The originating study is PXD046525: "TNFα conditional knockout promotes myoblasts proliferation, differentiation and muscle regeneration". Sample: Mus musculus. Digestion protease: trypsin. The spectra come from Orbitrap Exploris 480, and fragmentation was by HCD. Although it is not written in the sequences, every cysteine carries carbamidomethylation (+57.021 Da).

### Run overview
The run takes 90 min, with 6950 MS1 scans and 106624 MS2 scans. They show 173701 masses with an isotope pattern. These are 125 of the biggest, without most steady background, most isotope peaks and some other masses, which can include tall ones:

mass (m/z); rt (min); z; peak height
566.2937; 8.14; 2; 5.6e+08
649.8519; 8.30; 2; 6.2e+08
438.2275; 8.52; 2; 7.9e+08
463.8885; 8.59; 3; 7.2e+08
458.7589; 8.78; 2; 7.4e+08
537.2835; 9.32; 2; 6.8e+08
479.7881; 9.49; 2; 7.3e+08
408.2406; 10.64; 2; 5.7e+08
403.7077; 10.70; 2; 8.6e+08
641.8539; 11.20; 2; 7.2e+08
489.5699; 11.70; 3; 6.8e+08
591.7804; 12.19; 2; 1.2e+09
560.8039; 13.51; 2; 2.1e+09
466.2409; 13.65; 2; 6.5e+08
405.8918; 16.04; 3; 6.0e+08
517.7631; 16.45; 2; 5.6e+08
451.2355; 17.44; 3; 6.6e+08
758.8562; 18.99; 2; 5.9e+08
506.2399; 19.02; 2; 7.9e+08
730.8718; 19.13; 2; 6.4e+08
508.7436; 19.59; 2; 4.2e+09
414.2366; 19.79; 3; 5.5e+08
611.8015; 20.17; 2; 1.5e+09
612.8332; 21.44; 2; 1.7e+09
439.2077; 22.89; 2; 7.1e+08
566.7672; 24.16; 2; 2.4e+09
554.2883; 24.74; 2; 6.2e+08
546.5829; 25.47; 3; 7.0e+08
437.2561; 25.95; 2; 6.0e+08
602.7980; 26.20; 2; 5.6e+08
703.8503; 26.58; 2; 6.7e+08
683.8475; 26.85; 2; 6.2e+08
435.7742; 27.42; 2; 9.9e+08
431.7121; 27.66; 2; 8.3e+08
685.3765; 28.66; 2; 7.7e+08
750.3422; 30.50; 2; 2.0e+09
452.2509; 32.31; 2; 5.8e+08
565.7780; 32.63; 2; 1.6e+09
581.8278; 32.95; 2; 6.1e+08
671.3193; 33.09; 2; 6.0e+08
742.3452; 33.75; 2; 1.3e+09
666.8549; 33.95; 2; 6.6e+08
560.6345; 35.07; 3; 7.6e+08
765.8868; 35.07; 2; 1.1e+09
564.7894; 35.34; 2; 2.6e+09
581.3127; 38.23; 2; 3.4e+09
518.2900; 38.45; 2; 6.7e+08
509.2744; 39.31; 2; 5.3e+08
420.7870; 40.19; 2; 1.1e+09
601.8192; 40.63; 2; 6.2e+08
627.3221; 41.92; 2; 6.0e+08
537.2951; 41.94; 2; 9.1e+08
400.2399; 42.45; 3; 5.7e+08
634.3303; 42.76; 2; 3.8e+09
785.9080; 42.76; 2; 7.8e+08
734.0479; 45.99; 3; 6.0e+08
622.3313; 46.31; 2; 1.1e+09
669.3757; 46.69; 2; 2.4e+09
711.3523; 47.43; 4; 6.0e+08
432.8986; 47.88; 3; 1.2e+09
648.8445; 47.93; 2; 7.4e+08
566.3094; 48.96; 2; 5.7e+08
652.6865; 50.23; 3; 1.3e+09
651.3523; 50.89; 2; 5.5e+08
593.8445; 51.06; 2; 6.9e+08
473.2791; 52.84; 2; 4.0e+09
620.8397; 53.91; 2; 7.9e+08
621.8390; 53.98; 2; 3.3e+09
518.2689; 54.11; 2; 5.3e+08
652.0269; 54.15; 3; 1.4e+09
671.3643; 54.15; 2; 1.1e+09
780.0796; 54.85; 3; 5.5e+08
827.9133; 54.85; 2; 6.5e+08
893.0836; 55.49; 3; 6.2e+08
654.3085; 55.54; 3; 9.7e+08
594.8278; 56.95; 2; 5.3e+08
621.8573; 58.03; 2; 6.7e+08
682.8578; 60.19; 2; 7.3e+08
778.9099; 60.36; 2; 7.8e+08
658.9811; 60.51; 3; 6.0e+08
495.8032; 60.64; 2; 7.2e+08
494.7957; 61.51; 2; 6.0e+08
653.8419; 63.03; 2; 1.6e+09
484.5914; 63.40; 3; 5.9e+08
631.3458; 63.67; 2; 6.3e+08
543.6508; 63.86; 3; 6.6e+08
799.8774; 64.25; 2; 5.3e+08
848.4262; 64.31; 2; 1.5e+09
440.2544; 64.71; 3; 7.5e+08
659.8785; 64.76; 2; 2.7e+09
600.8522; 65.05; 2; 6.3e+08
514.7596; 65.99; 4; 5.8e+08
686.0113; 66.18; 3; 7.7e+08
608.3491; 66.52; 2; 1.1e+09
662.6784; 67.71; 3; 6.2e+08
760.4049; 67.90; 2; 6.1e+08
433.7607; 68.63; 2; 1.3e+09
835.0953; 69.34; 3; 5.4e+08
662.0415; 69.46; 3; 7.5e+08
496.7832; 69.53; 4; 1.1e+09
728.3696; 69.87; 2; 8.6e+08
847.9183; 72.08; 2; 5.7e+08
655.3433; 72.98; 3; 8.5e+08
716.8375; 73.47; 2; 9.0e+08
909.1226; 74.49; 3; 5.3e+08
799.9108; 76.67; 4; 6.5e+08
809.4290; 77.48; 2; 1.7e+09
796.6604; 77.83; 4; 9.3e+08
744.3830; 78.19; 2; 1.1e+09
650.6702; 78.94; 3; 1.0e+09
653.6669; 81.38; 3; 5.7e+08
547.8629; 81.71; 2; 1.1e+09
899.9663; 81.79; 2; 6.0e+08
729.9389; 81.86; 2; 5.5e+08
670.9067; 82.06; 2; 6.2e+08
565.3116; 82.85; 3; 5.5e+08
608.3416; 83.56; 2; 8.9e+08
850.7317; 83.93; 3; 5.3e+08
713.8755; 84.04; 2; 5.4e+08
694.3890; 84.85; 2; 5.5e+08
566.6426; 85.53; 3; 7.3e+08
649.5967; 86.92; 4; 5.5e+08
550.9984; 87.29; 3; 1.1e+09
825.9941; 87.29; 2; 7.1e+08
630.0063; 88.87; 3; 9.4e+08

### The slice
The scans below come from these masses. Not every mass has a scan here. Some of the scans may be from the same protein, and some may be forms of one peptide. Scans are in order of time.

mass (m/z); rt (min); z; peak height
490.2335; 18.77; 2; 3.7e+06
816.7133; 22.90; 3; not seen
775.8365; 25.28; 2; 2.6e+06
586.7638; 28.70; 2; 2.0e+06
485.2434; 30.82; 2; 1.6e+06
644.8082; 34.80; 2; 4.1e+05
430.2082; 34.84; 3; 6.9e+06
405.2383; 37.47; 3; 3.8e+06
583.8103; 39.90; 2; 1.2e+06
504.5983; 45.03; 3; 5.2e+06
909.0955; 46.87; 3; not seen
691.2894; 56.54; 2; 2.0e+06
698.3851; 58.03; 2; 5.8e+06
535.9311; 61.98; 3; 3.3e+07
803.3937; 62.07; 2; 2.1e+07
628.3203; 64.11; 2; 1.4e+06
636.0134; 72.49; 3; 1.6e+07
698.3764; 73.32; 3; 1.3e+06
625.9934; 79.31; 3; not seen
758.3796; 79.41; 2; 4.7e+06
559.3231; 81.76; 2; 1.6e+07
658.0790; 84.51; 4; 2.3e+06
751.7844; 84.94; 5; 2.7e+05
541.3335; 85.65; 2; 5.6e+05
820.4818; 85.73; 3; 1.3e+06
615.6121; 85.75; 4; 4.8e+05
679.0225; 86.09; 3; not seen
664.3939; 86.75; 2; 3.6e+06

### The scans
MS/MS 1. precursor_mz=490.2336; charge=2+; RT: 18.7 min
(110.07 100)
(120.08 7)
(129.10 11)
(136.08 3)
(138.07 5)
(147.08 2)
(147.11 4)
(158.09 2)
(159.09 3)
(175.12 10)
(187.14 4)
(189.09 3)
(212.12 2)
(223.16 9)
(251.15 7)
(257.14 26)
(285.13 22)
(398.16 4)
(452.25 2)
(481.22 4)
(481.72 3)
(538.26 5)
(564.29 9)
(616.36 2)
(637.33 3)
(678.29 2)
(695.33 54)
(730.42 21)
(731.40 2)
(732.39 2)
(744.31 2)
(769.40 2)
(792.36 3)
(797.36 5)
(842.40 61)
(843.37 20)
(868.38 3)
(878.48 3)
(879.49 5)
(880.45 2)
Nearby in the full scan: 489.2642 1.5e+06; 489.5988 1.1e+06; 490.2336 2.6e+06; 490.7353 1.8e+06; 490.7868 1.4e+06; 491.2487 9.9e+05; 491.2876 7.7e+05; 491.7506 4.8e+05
Fragment matches: 110.07 (imm(H)), 120.08 (imm(F)), 158.09 (y(1)-NH3), 175.12 (y(1)), 257.14 (a(2)), 285.13 (b(2)), 398.16 (b(3)-H2O), 481.22 (p-H2O(2+)), 481.72 (p-NH3(2+)), 564.29 (y(4)), 695.33 (y(5)), 842.40 (y(6))
Candidates:
- HFMQNFR	almost certain

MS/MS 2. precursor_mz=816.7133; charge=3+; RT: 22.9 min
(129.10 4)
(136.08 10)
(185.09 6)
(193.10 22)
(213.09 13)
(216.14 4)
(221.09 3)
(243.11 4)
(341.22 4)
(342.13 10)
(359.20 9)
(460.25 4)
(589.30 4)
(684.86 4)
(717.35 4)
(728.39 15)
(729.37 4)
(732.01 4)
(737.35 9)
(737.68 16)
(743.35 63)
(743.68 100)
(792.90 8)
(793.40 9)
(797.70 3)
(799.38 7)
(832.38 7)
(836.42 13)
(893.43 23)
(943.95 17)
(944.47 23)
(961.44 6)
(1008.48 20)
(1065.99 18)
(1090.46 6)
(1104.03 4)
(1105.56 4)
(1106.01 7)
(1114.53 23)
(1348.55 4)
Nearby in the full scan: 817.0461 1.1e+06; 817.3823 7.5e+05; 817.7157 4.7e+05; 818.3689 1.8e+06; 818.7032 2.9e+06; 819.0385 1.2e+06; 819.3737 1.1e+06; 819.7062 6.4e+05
Fragment matches: 136.08 (imm(Y)), 193.10 (a(2)), 221.09 (b(2)), 341.22 (int(VLQ)), 342.13 (int(PDE)), 684.86 (y(11)(2+)), 728.39 (y(12)(2+)), 743.35 (y(19)(3+)), 743.68 (y(19)(3+) M+1), 792.90 (y(13)(2+)), 793.40 (y(13)(2+) M+1), 797.70 (y(20)(3+)), 836.42 (y(14)(2+)), 893.43 (y(15)(2+)), 943.95 (y(16)(2+)), 1008.48 (y(17)(2+)), 1065.99 (y(18)(2+)), 1106.01 (y(19)-NH3(2+)), 1114.53 (y(19)(2+))
Candidates:
- GYPDETNSESRPPQQSCVLQR	highly likely

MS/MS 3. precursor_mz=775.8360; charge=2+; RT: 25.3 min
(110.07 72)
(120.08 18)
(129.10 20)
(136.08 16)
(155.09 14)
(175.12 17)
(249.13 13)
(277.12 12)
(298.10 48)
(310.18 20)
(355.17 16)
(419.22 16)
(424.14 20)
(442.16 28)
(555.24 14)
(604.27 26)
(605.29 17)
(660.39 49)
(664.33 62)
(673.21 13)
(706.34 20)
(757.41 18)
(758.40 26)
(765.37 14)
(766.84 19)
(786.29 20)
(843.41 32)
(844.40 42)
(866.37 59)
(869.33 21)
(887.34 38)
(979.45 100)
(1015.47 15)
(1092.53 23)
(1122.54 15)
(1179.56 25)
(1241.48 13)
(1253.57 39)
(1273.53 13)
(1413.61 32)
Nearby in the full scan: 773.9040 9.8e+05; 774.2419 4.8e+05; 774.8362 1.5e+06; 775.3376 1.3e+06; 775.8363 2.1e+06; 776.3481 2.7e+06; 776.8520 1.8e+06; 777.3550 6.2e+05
Fragment matches: 110.07 (imm(H)), 129.10 (y(1)-H2O), 136.08 (imm(Y)), 298.10 (b(2)), 310.18 (y(2)), 664.33 (y(5)), 673.21 (b(5)), 765.37 (y(6)), 766.84 (p-H2O(2+)), 786.29 (b(6)), 869.33 (b(7)-H2O), 887.34 (b(7)), 1122.54 (y(9)), 1253.57 (y(10)), 1413.61 (y(11))
Candidates:
- HCMDELTPEQYK	almost certain

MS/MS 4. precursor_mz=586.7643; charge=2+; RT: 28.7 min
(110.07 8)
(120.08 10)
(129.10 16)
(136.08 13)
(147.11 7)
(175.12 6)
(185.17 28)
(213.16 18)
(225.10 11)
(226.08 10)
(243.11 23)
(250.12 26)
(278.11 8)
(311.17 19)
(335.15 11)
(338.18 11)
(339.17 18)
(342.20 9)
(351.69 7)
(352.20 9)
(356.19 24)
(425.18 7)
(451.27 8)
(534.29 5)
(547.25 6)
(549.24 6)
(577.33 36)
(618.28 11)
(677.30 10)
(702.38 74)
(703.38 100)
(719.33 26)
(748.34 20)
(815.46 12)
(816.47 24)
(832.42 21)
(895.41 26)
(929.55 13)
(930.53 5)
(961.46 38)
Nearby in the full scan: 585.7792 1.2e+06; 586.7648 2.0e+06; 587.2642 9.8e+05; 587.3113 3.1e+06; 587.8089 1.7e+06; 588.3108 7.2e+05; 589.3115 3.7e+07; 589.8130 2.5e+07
Fragment matches: 120.08 (imm(F)), 136.08 (imm(Y)), 175.12 (y(1)), 250.12 (a(2)), 278.11 (b(2)), 335.15 (y(2)), 425.18 (b(3)), 549.24 (y(4)), 677.30 (y(5)), 748.34 (y(6)), 895.41 (y(7))
Candidates:
- NYFAQVDCR	almost certain

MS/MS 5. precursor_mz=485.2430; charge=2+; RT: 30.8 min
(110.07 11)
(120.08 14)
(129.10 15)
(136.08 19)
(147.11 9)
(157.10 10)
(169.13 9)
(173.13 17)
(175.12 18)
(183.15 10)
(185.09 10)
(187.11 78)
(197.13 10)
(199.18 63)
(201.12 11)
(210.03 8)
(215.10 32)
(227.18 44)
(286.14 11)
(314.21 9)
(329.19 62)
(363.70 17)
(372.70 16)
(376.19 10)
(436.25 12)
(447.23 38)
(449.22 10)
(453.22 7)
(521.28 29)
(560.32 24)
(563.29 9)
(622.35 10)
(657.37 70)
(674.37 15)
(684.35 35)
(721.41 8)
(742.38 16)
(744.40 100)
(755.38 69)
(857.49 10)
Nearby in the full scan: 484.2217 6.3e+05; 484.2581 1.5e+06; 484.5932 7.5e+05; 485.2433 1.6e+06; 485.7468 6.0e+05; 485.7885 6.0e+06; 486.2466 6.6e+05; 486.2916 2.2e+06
Fragment matches: 120.08 (imm(F)), 136.08 (imm(Y)), 175.12 (y(1)), 187.11 (a(2)), 215.10 (b(2)), 286.14 (b(3)), 521.28 (y(4)), 684.35 (y(5)), 755.38 (y(6))
Candidates:
- DVAYFQAR	almost certain
Likely interfering peptide: LLSPIASNR/2 at m/z 485.79, with 227.18 (b(2)), 314.21 (b(3)), 376.19 (y(3)), 447.23 (y(4)), 560.32 (y(5)), 657.37 (y(6)), 744.40 (y(7)), 857.49 (y(8))

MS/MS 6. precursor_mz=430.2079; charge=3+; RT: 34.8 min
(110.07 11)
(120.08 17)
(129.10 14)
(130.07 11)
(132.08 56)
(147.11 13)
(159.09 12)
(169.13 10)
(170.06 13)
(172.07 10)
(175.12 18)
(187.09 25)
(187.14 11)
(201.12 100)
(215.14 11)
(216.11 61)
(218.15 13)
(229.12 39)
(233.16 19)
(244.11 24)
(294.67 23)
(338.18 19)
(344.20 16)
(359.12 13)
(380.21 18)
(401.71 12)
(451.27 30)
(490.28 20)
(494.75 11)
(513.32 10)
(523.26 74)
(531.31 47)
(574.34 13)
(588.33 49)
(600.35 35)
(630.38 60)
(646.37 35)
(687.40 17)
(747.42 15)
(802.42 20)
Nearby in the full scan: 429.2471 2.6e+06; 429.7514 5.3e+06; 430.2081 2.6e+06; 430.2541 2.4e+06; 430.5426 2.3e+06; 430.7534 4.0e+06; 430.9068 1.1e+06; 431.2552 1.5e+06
Fragment matches: 110.07 (imm(H)), 159.09 (imm(W)), 175.12 (y(1)), 216.11 (a(2)), 244.11 (b(2)), 294.67 (y(4)(2+)), 338.18 (y(2)), 344.20 (y(5)(2+)), 359.12 (int(GGED)), 401.71 (y(6)(2+)), 451.27 (y(3)), 494.75 (y(8)(2+)), 523.26 (y(9)(2+)), 588.33 (y(4)), 802.42 (y(6))
Candidates:
- GWGGEDVHLYR	almost certain

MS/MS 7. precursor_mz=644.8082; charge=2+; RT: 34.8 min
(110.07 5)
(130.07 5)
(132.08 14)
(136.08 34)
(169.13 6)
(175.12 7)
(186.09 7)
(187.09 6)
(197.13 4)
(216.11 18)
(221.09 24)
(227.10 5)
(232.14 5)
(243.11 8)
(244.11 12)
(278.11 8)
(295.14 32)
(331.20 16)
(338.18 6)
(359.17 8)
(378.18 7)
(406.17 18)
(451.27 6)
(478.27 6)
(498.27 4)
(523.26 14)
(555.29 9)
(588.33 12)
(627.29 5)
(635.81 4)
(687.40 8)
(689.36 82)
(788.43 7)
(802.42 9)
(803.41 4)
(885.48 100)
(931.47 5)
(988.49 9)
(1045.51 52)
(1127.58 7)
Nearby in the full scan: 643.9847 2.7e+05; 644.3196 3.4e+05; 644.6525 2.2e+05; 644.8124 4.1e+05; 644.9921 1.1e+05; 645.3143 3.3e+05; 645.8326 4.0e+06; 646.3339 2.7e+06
Same neutral mass as scan 6, in a different charge state and at about the same time. Recurring here: scan 6's b(2), y(1), y(2), y(3), y(4), y(6) and y(9)(2+).
Fragment matches: 110.07 (imm(H)), 136.08 (imm(Y)), 175.12 (y(1)), 216.11 (a(2)), 244.11 (b(2)), 338.18 (y(2)), 451.27 (y(3)), 523.26 (y(9)(2+)), 588.33 (y(4)), 687.40 (y(5)), 802.42 (y(6)), 931.47 (y(7)), 988.49 (y(8)), 1045.51 (y(9))
Candidates:
- GWGGEDVHLYR	almost certain

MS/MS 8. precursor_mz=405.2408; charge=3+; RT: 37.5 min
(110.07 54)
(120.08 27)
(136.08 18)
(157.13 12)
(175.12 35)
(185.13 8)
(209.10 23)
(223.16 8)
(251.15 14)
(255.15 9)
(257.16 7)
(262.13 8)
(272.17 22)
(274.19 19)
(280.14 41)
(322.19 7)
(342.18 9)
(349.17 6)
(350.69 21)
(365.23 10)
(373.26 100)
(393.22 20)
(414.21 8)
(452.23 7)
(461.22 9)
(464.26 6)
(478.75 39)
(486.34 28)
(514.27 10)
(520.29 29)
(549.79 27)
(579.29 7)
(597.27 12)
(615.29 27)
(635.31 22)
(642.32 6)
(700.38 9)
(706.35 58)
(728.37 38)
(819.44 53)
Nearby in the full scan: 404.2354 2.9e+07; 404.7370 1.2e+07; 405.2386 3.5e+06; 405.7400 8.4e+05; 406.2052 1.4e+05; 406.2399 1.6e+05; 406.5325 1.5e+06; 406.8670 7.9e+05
Fragment matches: 110.07 (imm(H)), 136.08 (imm(Y)), 175.12 (y(1)), 257.16 (y(2)-NH3), 274.19 (y(2)), 373.26 (y(3)), 414.21 (b(3)), 452.23 (int(LHSN)), 486.34 (y(4)), 597.27 (b(5)-H2O), 615.29 (b(5)), 700.38 (a(6)), 728.37 (b(6))
Candidates:
- YLHSNLIVVR	almost certain
Likely interfering peptide: IAAHLADFTPR/3 at m/z 404.56, with 185.13 (b(2)), 272.17 (y(2)), 393.22 (b(4)), 520.29 (y(4)), 635.31 (y(5)), 706.35 (y(6)), 819.44 (y(7))

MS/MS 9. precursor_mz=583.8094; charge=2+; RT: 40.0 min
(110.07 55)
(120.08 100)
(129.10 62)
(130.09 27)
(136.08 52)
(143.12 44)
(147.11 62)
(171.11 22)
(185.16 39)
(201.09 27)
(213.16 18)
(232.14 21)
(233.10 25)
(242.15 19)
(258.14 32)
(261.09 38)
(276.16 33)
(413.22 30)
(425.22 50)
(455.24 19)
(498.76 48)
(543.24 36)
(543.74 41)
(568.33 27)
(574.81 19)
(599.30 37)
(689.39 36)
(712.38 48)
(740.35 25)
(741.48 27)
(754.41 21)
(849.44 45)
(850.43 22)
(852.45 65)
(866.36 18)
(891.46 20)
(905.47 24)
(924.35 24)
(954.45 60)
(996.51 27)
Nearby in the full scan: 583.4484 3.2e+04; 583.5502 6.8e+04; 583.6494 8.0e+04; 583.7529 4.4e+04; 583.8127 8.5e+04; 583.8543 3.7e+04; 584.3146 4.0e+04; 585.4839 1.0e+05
Fragment matches: 110.07 (imm(H)), 120.08 (imm(F)), 129.10 (y(1)-H2O), 130.09 (y(1)-NH3), 143.12 (a(2)), 147.11 (y(1)), 171.11 (b(2)), 258.14 (y(2)-H2O), 276.16 (y(2)), 413.22 (y(3)), 425.22 (y(6)(2+)), 455.24 (b(4)), 498.76 (y(7)(2+)), 568.33 (b(5)), 574.81 (p-H2O(2+)), 599.30 (y(4)), 712.38 (y(5)), 754.41 (b(6)), 849.44 (y(6)), 891.46 (b(7)), 996.51 (y(7))
Candidates:
- GLFHLWHEK	almost certain

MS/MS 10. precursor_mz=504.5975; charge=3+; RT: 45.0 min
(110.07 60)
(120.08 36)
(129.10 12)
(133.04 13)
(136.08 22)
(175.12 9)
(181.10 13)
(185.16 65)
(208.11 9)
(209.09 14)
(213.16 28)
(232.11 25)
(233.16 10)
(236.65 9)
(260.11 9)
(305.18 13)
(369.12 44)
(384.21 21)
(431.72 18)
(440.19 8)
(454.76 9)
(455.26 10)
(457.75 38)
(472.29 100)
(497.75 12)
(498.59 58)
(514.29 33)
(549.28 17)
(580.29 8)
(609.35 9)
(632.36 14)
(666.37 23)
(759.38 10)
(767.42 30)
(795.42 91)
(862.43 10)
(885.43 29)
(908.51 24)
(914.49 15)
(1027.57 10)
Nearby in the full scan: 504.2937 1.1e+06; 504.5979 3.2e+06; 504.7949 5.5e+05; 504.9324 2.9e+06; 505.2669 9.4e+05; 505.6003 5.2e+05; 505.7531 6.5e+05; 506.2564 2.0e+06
Fragment matches: 110.07 (imm(H)), 120.08 (imm(F)), 133.04 (imm(C(cam))), 175.12 (y(1)), 185.16 (int(VL-CO)), 208.11 (b(2)-H2O), 209.09 (b(2)-NH3), 213.16 (int(VL)), 232.11 (int(CV-CO)), 236.65 (y(4)(2+)), 260.11 (int(CV)), 305.18 (y(5)(2+)), 369.12 (b(3)-NH3), 384.21 (y(7)(2+)), 455.26 (y(4)-NH3), 457.75 (y(8)(2+)), 472.29 (y(4)), 498.59 (p-H2O(3+)), 514.29 (y(9)(2+)), 580.29 (b(5)-H2O), 609.35 (y(5)), 666.37 (y(6)), 767.42 (y(7)), 885.43 (b(8)-H2O), 914.49 (y(8)), 1027.57 (y(9))
Candidates:
- QPCVLFTGHPSLR	almost certain

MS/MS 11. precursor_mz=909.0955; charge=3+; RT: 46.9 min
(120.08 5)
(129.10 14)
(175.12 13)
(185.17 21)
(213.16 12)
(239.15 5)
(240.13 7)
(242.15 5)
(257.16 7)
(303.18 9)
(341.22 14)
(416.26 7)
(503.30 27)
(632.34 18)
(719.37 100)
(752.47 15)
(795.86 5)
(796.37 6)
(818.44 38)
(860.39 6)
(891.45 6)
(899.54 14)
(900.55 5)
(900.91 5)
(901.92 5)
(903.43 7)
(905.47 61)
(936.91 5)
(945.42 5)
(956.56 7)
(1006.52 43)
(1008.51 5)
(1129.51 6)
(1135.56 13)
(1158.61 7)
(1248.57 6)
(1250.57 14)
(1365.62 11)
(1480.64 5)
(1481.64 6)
Fragment matches: 120.08 (imm(F)), 175.12 (y(1)), 185.17 (a(2)), 213.16 (b(2)), 242.15 (int(LQ)), 257.16 (int(QK)), 303.18 (y(2)), 341.22 (b(3)), 416.26 (y(3)), 503.30 (y(4)), 632.34 (y(5)), 719.37 (y(6)), 752.47 (b(7)), 818.44 (y(7)), 860.39 (b(16)(2+)), 899.54 (b(8)), 901.92 (b(17)-H2O(2+)), 905.47 (y(8)), 945.42 (b(18)-H2O(2+)), 956.56 (b(9)), 1006.52 (y(9)), 1135.56 (y(10)), 1158.61 (b(11)), 1248.57 (y(23)-NH3(2+)), 1250.57 (y(11)), 1365.62 (y(12)), 1480.64 (y(13)), 1481.64 (y(13) M+1)
Candidates:
- VLQKPSVFGSDSDDDETSVSESLQR	almost certain

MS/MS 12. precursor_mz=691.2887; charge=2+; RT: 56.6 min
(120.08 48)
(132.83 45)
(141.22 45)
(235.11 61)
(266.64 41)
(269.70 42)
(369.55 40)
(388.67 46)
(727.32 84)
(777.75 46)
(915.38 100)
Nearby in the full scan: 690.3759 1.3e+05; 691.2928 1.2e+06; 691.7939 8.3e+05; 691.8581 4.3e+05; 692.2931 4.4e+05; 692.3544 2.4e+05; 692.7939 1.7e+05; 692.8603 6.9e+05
Fragment matches: 120.08 (imm(F)), 235.11 (a(2)), 727.32 (y(5)), 915.38 (y(7))
Candidates:
- DFGFGMTCQYR	about even

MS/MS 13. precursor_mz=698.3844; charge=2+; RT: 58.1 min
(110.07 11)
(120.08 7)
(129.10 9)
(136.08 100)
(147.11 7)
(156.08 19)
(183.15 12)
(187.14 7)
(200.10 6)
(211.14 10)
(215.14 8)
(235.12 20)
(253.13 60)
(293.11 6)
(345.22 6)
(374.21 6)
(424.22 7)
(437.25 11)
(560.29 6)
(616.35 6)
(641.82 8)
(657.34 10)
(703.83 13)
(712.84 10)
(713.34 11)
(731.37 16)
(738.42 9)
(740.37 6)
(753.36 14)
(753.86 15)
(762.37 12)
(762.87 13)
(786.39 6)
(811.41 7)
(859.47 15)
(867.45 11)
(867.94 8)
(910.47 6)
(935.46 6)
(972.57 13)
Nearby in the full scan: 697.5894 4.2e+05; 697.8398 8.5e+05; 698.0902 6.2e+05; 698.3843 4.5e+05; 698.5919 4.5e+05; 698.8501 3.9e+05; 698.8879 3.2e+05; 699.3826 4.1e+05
Fragment matches: 374.21 (y(3)), 424.22 (b(4)), 616.35 (y(5)), 731.37 (y(6)), 859.47 (y(7))
Candidates:
- [Gln->pyro-Glu]-QIAQLKDELQAR	highly likely

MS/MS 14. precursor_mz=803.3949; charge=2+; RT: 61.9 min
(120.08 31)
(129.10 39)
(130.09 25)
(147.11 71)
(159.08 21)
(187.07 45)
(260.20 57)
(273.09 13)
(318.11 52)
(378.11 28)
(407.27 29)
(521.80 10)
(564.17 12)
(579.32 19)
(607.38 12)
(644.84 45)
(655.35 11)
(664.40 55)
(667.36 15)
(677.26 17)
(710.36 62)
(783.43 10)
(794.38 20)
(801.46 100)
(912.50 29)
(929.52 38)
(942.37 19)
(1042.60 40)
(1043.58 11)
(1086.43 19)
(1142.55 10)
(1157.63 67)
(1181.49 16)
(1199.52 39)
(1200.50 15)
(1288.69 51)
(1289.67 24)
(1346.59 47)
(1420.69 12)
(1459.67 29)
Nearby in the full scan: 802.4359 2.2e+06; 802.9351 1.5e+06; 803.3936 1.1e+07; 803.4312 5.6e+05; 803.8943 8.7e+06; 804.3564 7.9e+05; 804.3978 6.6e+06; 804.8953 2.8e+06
Fragment matches: 120.08 (imm(F)), 129.10 (y(1)-H2O), 130.09 (y(1)-NH3), 147.11 (y(1)), 159.08 (a(2)), 187.07 (b(2)), 260.20 (y(2)), 318.11 (b(3)), 378.11 (int(MMD)), 407.27 (y(3)), 521.80 (y(9)(2+)), 564.17 (b(5)), 579.32 (y(10)(2+)), 607.38 (y(5)), 644.84 (y(11)(2+)), 664.40 (y(6)), 677.26 (b(6)), 710.36 (y(12)(2+)), 794.38 (p-H2O(2+)), 801.46 (y(7)), 912.50 (y(8)-NH3), 929.52 (y(8)), 942.37 (b(8)), 1042.60 (y(9)), 1086.43 (b(10)), 1157.63 (y(10)), 1181.49 (b(11)-H2O), 1199.52 (b(11)), 1288.69 (y(11)), 1346.59 (b(12)), 1459.67 (b(13))
Candidates:
- GEMMDLQHGSLFLK	almost certain

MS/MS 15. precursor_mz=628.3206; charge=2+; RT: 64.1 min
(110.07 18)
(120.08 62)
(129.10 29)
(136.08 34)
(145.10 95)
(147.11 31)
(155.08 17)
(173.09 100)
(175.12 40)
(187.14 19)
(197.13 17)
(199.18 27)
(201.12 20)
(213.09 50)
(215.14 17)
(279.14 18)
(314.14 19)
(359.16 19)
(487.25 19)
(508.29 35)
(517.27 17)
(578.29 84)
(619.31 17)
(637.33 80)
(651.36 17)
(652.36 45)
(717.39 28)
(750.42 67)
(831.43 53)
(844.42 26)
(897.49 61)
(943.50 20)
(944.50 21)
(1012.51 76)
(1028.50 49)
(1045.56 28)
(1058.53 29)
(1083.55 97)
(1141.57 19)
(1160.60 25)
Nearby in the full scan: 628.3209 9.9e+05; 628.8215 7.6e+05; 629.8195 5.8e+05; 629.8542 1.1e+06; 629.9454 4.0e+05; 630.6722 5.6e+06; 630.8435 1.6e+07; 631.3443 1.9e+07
Fragment matches: 120.08 (imm(F)), 136.08 (imm(Y)), 145.10 (a(2)), 155.08 (b(2)-H2O), 173.09 (b(2)), 175.12 (y(1)), 359.16 (b(4)), 508.29 (y(4)), 619.31 (b(6)), 637.33 (y(5)), 750.42 (y(6)), 897.49 (y(7)), 1012.51 (y(8)), 1083.55 (y(9))
Candidates:
- TAADFIEGIYR	almost certain

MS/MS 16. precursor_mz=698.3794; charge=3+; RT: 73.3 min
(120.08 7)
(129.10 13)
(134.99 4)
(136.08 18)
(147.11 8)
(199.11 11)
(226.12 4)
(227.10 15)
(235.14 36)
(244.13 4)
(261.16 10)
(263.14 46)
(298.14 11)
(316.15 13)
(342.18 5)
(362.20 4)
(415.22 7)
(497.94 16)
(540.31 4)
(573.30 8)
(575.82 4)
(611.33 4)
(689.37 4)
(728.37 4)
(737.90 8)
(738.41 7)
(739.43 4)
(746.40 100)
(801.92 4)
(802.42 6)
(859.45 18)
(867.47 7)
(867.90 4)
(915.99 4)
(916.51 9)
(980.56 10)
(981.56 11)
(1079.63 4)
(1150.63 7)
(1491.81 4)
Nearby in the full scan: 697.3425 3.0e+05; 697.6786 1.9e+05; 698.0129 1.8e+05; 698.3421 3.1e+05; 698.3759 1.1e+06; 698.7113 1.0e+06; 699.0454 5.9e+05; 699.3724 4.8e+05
Fragment matches: 120.08 (imm(F)), 129.10 (y(1)-H2O), 136.08 (imm(Y)), 147.11 (y(1)), 199.11 (int(PE-CO)), 227.10 (int(PE)), 235.14 (a(2)), 244.13 (y(2)-NH3), 261.16 (y(2)), 263.14 (b(2)), 342.18 (int(PPF)), 362.20 (y(3)), 573.30 (y(15)(3+)), 575.82 (y(10)(2+)), 689.37 (y(12)-NH3(2+)), 737.90 (y(13)-NH3(2+)), 746.40 (y(13)(2+)), 801.92 (y(14)-H2O(2+)), 802.42 (b(14)(2+)), 859.45 (y(15)(2+)), 915.99 (y(16)(2+)), 916.51 (y(8)), 1150.63 (y(10)), 1491.81 (y(13))
Candidates:
- VYLPEPPFPHAELIQTNK	highly likely

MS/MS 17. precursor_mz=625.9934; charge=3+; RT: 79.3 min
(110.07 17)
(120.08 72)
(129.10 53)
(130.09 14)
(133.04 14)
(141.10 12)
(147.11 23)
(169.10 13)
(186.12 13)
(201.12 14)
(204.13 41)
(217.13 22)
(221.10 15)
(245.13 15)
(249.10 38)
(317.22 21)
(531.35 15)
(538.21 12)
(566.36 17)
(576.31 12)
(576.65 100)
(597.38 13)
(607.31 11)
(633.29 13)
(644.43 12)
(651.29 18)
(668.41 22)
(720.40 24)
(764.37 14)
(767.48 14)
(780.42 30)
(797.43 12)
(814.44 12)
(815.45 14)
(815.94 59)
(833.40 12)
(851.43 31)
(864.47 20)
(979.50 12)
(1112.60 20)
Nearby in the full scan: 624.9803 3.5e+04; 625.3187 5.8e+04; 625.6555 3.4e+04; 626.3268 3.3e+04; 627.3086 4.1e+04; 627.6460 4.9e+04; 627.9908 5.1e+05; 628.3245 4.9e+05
Fragment matches: 110.07 (imm(H)), 129.10 (y(1)-H2O), 130.09 (y(1)-NH3), 147.11 (y(1)), 221.10 (a(2)), 249.10 (b(2)), 538.21 (b(5)), 597.38 (y(5)), 633.29 (b(6)-H2O), 651.29 (b(6)), 668.41 (y(6)), 764.37 (b(7)), 767.48 (y(7)), 814.44 (y(15)(2+)), 833.40 (b(8)-H2O), 1112.60 (y(10))
Candidates:
- [Gln->pyro-Glu]-QHMGTLLSEEVAHVLTK	almost certain

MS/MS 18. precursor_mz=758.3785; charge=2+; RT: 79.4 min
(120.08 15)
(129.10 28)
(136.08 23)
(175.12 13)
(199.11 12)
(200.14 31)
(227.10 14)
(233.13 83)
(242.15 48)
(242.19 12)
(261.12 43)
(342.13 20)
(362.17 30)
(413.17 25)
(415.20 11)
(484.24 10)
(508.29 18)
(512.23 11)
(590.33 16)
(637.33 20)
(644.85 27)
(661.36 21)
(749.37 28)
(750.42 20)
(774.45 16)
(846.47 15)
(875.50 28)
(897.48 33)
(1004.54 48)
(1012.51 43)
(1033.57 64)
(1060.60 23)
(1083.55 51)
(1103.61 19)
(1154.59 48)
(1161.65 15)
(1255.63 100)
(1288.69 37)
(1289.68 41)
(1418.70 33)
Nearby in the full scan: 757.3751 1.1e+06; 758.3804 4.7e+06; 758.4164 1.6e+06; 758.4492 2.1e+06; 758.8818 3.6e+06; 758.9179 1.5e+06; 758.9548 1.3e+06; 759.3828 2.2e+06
Against scan 15, this peptide measures about 260.12 Da heavier. Shared peaks include that scan's y(1), y(4), y(5), y(6), y(7), y(8) and y(9).
Fragment matches: 120.08 (imm(F)), 136.08 (imm(Y)), 175.12 (y(1)), 233.13 (a(2)), 261.12 (b(2)), 362.17 (b(3)), 415.20 (b(4)-H2O), 508.29 (y(4)), 637.33 (y(5)), 749.37 (p-H2O(2+)), 750.42 (y(6)), 897.48 (y(7)), 1012.51 (y(8)), 1083.55 (y(9)), 1154.59 (y(10)), 1255.63 (y(11)), 1418.70 (y(12))
Candidates:
- PYTAADFIEGIYR	almost certain

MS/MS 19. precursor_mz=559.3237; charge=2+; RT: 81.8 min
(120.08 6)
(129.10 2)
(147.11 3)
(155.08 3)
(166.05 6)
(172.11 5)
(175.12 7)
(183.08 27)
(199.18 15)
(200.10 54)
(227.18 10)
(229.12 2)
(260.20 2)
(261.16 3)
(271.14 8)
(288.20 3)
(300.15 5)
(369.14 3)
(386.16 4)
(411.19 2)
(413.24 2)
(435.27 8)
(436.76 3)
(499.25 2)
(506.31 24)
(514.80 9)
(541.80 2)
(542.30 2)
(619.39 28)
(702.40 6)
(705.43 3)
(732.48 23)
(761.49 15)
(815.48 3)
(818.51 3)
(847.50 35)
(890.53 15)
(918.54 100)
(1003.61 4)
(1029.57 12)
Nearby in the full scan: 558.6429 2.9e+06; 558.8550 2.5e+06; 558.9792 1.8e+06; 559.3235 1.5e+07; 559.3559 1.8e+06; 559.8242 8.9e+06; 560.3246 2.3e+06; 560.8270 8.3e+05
Fragment matches: 120.08 (imm(F)), 172.11 (a(2)), 175.12 (y(1)), 183.08 (b(2)-NH3), 199.18 (int(LL-CO)), 200.10 (b(2)), 227.18 (int(LL)), 229.12 (int(DL)), 271.14 (b(3)), 288.20 (y(2)), 369.14 (b(4)-NH3), 386.16 (b(4)), 435.27 (y(3)), 499.25 (b(5)), 506.31 (y(4)), 514.80 (y(9)-H2O(2+)), 619.39 (y(5)), 732.48 (y(6)), 847.50 (y(7)), 918.54 (y(8)), 1029.57 (y(9)-NH3)
Candidates:
- AQADLLAFLR	almost certain
Likely interfering peptide: DALLLIFANK/2 at m/z 559.34, with 147.11 (y(1)), 261.16 (y(2)), 300.15 (b(3)), 413.24 (b(4)), 705.43 (y(6)), 818.51 (y(7))

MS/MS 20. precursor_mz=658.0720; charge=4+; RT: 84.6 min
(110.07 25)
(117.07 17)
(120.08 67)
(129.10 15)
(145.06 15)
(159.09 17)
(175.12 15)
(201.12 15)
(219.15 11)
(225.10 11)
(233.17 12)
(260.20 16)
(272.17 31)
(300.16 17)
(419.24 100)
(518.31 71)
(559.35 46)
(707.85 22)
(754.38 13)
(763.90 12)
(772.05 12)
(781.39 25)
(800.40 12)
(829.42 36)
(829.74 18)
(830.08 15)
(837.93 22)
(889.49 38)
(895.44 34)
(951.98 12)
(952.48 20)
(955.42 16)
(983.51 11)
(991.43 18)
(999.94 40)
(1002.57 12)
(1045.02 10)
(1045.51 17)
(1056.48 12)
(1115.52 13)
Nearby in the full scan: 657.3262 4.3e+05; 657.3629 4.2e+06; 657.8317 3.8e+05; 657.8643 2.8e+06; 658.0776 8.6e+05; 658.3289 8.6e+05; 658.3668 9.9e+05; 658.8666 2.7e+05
Fragment matches: 110.07 (imm(H)), 117.07 (a(2)), 120.08 (imm(F)), 145.06 (b(2)), 159.09 (imm(W)), 175.12 (y(1)), 225.10 (int(SH)), 272.17 (y(2)), 419.24 (y(3)), 518.31 (y(4)), 707.85 (y(12)(2+)), 781.39 (y(13)(2+)), 829.42 (y(14)-NH3(2+)), 837.93 (y(14)(2+)), 889.49 (y(8)), 895.44 (y(15)(2+)), 951.98 (y(16)(2+)), 952.48 (y(16)(2+) M+1), 955.42 (b(9)), 991.43 (b(18)-NH3(2+)), 999.94 (b(18)(2+)), 1002.57 (y(9)), 1045.02 (y(17)(2+)), 1045.51 (y(17)(2+) M+1), 1056.48 (b(19)(2+))
Candidates:
- GSTASHWLDLFCDHLGSNLVFPR	almost certain

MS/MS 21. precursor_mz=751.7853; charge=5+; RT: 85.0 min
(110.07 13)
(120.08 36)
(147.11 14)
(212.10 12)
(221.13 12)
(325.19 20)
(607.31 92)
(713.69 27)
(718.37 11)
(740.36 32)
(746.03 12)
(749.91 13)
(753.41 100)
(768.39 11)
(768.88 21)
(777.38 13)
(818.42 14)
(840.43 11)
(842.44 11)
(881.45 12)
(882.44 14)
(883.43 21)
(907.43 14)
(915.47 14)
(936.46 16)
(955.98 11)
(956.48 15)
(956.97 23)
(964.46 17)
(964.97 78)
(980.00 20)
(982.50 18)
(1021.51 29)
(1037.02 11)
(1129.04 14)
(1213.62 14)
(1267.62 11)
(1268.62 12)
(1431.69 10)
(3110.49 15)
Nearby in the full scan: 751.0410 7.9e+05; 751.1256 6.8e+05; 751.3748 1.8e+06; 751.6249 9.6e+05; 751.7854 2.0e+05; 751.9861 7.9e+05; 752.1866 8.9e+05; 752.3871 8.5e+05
Fragment matches: 110.07 (imm(H)), 120.08 (imm(F)), 147.11 (y(1)), 607.31 (y(10)(2+)), 749.91 (b(14)(2+)), 980.00 (b(18)(2+)), 1021.51 (y(27)(3+)), 1037.02 (b(19)(2+)), 1129.04 (y(19)(2+)), 1213.62 (y(10))
Candidates:
- HDIITLLGVGGHWVTTEENLQLDPPDSHCLFLK	about even

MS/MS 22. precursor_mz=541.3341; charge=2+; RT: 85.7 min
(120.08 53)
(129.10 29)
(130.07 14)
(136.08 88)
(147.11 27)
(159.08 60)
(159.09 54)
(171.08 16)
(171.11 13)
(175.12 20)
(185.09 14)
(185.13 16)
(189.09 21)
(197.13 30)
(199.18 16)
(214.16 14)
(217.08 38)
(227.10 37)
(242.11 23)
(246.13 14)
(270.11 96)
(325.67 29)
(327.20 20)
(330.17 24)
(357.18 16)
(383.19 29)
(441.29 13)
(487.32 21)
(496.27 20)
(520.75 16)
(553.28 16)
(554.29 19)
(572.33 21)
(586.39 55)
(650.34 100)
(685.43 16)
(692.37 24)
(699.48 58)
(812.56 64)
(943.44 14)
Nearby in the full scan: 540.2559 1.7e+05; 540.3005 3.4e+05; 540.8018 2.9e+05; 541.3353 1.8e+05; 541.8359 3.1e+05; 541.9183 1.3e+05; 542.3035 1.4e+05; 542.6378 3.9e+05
Fragment matches: 129.10 (y(1)-H2O), 147.11 (y(1)), 242.11 (a(2)), 270.11 (b(2)), 327.20 (int(IVN)), 383.19 (b(3)), 487.32 (y(4)), 496.27 (b(4)), 586.39 (y(5)), 692.37 (b(6)-NH3), 699.48 (y(6)), 812.56 (y(7))
Candidates:
- [Delta:H(2)C(2)]-DQLIVNLLK	highly likely

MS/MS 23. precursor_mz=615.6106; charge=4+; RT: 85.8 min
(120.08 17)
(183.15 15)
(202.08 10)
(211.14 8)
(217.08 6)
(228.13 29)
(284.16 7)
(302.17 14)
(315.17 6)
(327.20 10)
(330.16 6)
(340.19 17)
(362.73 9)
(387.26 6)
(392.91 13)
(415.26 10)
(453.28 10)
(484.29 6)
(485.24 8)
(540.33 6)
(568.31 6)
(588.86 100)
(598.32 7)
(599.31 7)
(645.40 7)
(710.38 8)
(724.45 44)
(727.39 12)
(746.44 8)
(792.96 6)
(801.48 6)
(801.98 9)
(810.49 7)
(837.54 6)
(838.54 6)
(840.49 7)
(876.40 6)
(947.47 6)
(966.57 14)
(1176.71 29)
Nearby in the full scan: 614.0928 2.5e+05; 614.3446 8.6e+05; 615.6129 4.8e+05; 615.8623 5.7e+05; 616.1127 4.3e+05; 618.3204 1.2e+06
Fragment matches: 183.15 (int(IP-CO)), 211.14 (int(IP)), 217.08 (int(SE)), 228.13 (b(2)), 327.20 (b(3)), 330.16 (int(SEL)), 340.19 (int(PLE)), 362.73 (y(6)(2+)), 392.91 (y(10)(3+)), 540.33 (y(9)(2+)), 588.86 (y(10)(2+)), 645.40 (y(11)(2+)), 710.38 (b(7)-NH3), 724.45 (y(6)), 727.39 (b(7)), 746.44 (y(13)(2+)), 801.48 (y(14)-H2O(2+)), 801.98 (y(14)-NH3(2+)), 810.49 (y(14)(2+)), 837.54 (y(7)), 840.49 (b(8)), 966.57 (y(8)), 1176.71 (y(10))
Candidates:
- LNVASELIQTTIPLELPQVKPR	almost certain

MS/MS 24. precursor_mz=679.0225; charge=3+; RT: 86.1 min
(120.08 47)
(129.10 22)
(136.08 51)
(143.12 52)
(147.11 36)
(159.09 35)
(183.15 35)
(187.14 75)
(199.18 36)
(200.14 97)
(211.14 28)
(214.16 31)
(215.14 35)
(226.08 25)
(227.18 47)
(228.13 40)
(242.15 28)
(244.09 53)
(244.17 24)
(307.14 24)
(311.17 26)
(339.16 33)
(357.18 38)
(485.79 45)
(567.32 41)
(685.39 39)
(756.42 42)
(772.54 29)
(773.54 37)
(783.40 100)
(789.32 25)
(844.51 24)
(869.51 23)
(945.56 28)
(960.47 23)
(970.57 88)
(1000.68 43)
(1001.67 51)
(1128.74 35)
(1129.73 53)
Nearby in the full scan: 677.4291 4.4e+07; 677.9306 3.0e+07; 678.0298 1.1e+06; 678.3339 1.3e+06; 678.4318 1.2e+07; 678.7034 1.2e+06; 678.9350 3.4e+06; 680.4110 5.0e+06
Fragment matches: 129.10 (y(1)-H2O), 147.11 (y(1)), 159.09 (imm(W)), 226.08 (b(2)-H2O), 244.09 (b(2)), 307.14 (y(2)), 339.16 (b(3)-H2O), 357.18 (b(3)), 783.40 (y(12)(2+))
Candidates:
- ENLLPLQGQLWHLWCK	highly likely

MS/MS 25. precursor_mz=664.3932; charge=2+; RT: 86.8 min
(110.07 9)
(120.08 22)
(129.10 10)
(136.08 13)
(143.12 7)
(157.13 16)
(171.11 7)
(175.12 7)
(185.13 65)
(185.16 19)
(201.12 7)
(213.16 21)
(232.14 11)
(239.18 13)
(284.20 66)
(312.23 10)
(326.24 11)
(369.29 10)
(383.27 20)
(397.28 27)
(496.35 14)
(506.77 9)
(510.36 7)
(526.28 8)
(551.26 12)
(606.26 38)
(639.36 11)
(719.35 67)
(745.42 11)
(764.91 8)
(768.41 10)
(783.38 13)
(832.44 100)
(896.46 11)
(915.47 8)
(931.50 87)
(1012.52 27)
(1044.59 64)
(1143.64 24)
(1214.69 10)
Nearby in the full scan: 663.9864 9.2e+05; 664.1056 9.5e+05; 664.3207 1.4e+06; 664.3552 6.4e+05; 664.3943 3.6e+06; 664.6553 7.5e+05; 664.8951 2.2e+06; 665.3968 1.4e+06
Fragment matches: 143.12 (int(AV-CO)), 157.13 (a(2)), 171.11 (int(AV)), 175.12 (y(1)), 185.13 (b(2)), 185.16 (int(VL-CO)), 213.16 (int(VL)), 232.14 (y(2)), 284.20 (b(3)), 312.23 (int(VLV)), 326.24 (int(LVL)), 369.29 (a(4)), 383.27 (int(AVLV)), 397.28 (b(4)), 496.35 (b(5)), 606.26 (y(5)), 719.35 (y(6)), 832.44 (y(7)), 931.50 (y(8)), 1044.59 (y(9)), 1214.69 (y(11))
Candidates:
- IAVLVLLNEMGR	almost certain

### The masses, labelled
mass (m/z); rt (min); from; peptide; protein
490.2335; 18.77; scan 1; HFMQNFR; Csgalnact1
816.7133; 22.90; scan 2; GYPDETNSESRPPQQSCVLQR; Nsrp1
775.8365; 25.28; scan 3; HCMDELTPEQYK; Csgalnact1
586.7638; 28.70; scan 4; NYFAQVDCR; Anapc5
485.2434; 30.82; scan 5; DVAYFQAR; Anapc5
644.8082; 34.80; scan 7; GWGGEDVHLYR; Csgalnact1 (or a close relative)
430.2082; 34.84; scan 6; GWGGEDVHLYR; Csgalnact1 (or a close relative)
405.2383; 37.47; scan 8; YLHSNLIVVR; Csgalnact1
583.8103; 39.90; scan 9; GLFHLWHEK; Csgalnact1 (or a close relative)
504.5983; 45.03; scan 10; QPCVLFTGHPSLR; Ints9
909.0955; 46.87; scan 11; VLQKPSVFGSDSDDDETSVSESLQR; Nsrp1
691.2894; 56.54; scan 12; DFGFGMTCQYR (uncertain); Csgalnact1, if the peptide is right
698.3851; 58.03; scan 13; [Gln->pyro-Glu]-QIAQLKDELQAR; Csgalnact1
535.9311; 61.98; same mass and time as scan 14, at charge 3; GEMMDLQHGSLFLK; Ldha
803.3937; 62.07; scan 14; GEMMDLQHGSLFLK; Ldha
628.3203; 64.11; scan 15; TAADFIEGIYR; Csgalnact1
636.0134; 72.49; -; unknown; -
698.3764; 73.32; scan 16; VYLPEPPFPHAELIQTNK; Ints9
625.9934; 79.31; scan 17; [Gln->pyro-Glu]-QHMGTLLSEEVAHVLTK; Gvin1
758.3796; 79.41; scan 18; PYTAADFIEGIYR; Csgalnact1
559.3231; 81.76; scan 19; AQADLLAFLR; Csgalnact1
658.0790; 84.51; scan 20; GSTASHWLDLFCDHLGSNLVFPR; Gvin1
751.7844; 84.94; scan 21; HDIITLLGVGGHWVTTEENLQLDPPDSHCLFLK (uncertain); Cryzl1, if the peptide is right
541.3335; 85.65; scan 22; [Delta:H(2)C(2)]-DQLIVNLLK; Ldha
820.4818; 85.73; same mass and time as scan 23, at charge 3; LNVASELIQTTIPLELPQVKPR; Aven
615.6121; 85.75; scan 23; LNVASELIQTTIPLELPQVKPR; Aven
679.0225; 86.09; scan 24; ENLLPLQGQLWHLWCK; Gvin1
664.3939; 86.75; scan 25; IAVLVLLNEMGR; Anapc5

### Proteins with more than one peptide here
- Scans 1, 3, 6, 7, 8, 9, 13, 15, 18 and 19: 9 peptides of Chondroitin sulfate N-acetylgalactosaminyltransferase 1 (Csgalnact1, Q8BJQ9). These scans cover residues 76-87, 114-123, 201-213, 276-282, 443-453, 455-464 and 469-489 of its 530 residues. 2 of the peptides could also come from a close relative. Scan 12 may belong here too.
- Scans 2 and 11: 2 peptides of Nuclear speckle splicing regulatory protein 1 (Nsrp1, Q5NCR9). These scans cover residues 22-46 and 215-235 of its 542 residues.
- Scans 4, 5 and 25: 3 peptides of Anaphase-promoting complex subunit 5 (Anapc5, Q8BTZ4). These scans cover residues 23-34, 684-692 and 697-704 of its 740 residues.
- Scans 10 and 16: 2 peptides of Integrator complex subunit 9 (Ints9, Q8K114). These scans cover residues 355-372 and 389-401 of its 658 residues.
- Scans 14 and 22: 2 peptides of L-lactate dehydrogenase A chain (Ldha, P06151). These scans cover residues 6-14 and 60-73 of its 332 residues.
- Scans 17, 20 and 24: 3 peptides of Interferon-induced very large GTPase 1 (Gvin1, Q80SU7). These scans cover residues 782-798, 1275-1290 and 2210-2232 of its 2427 residues.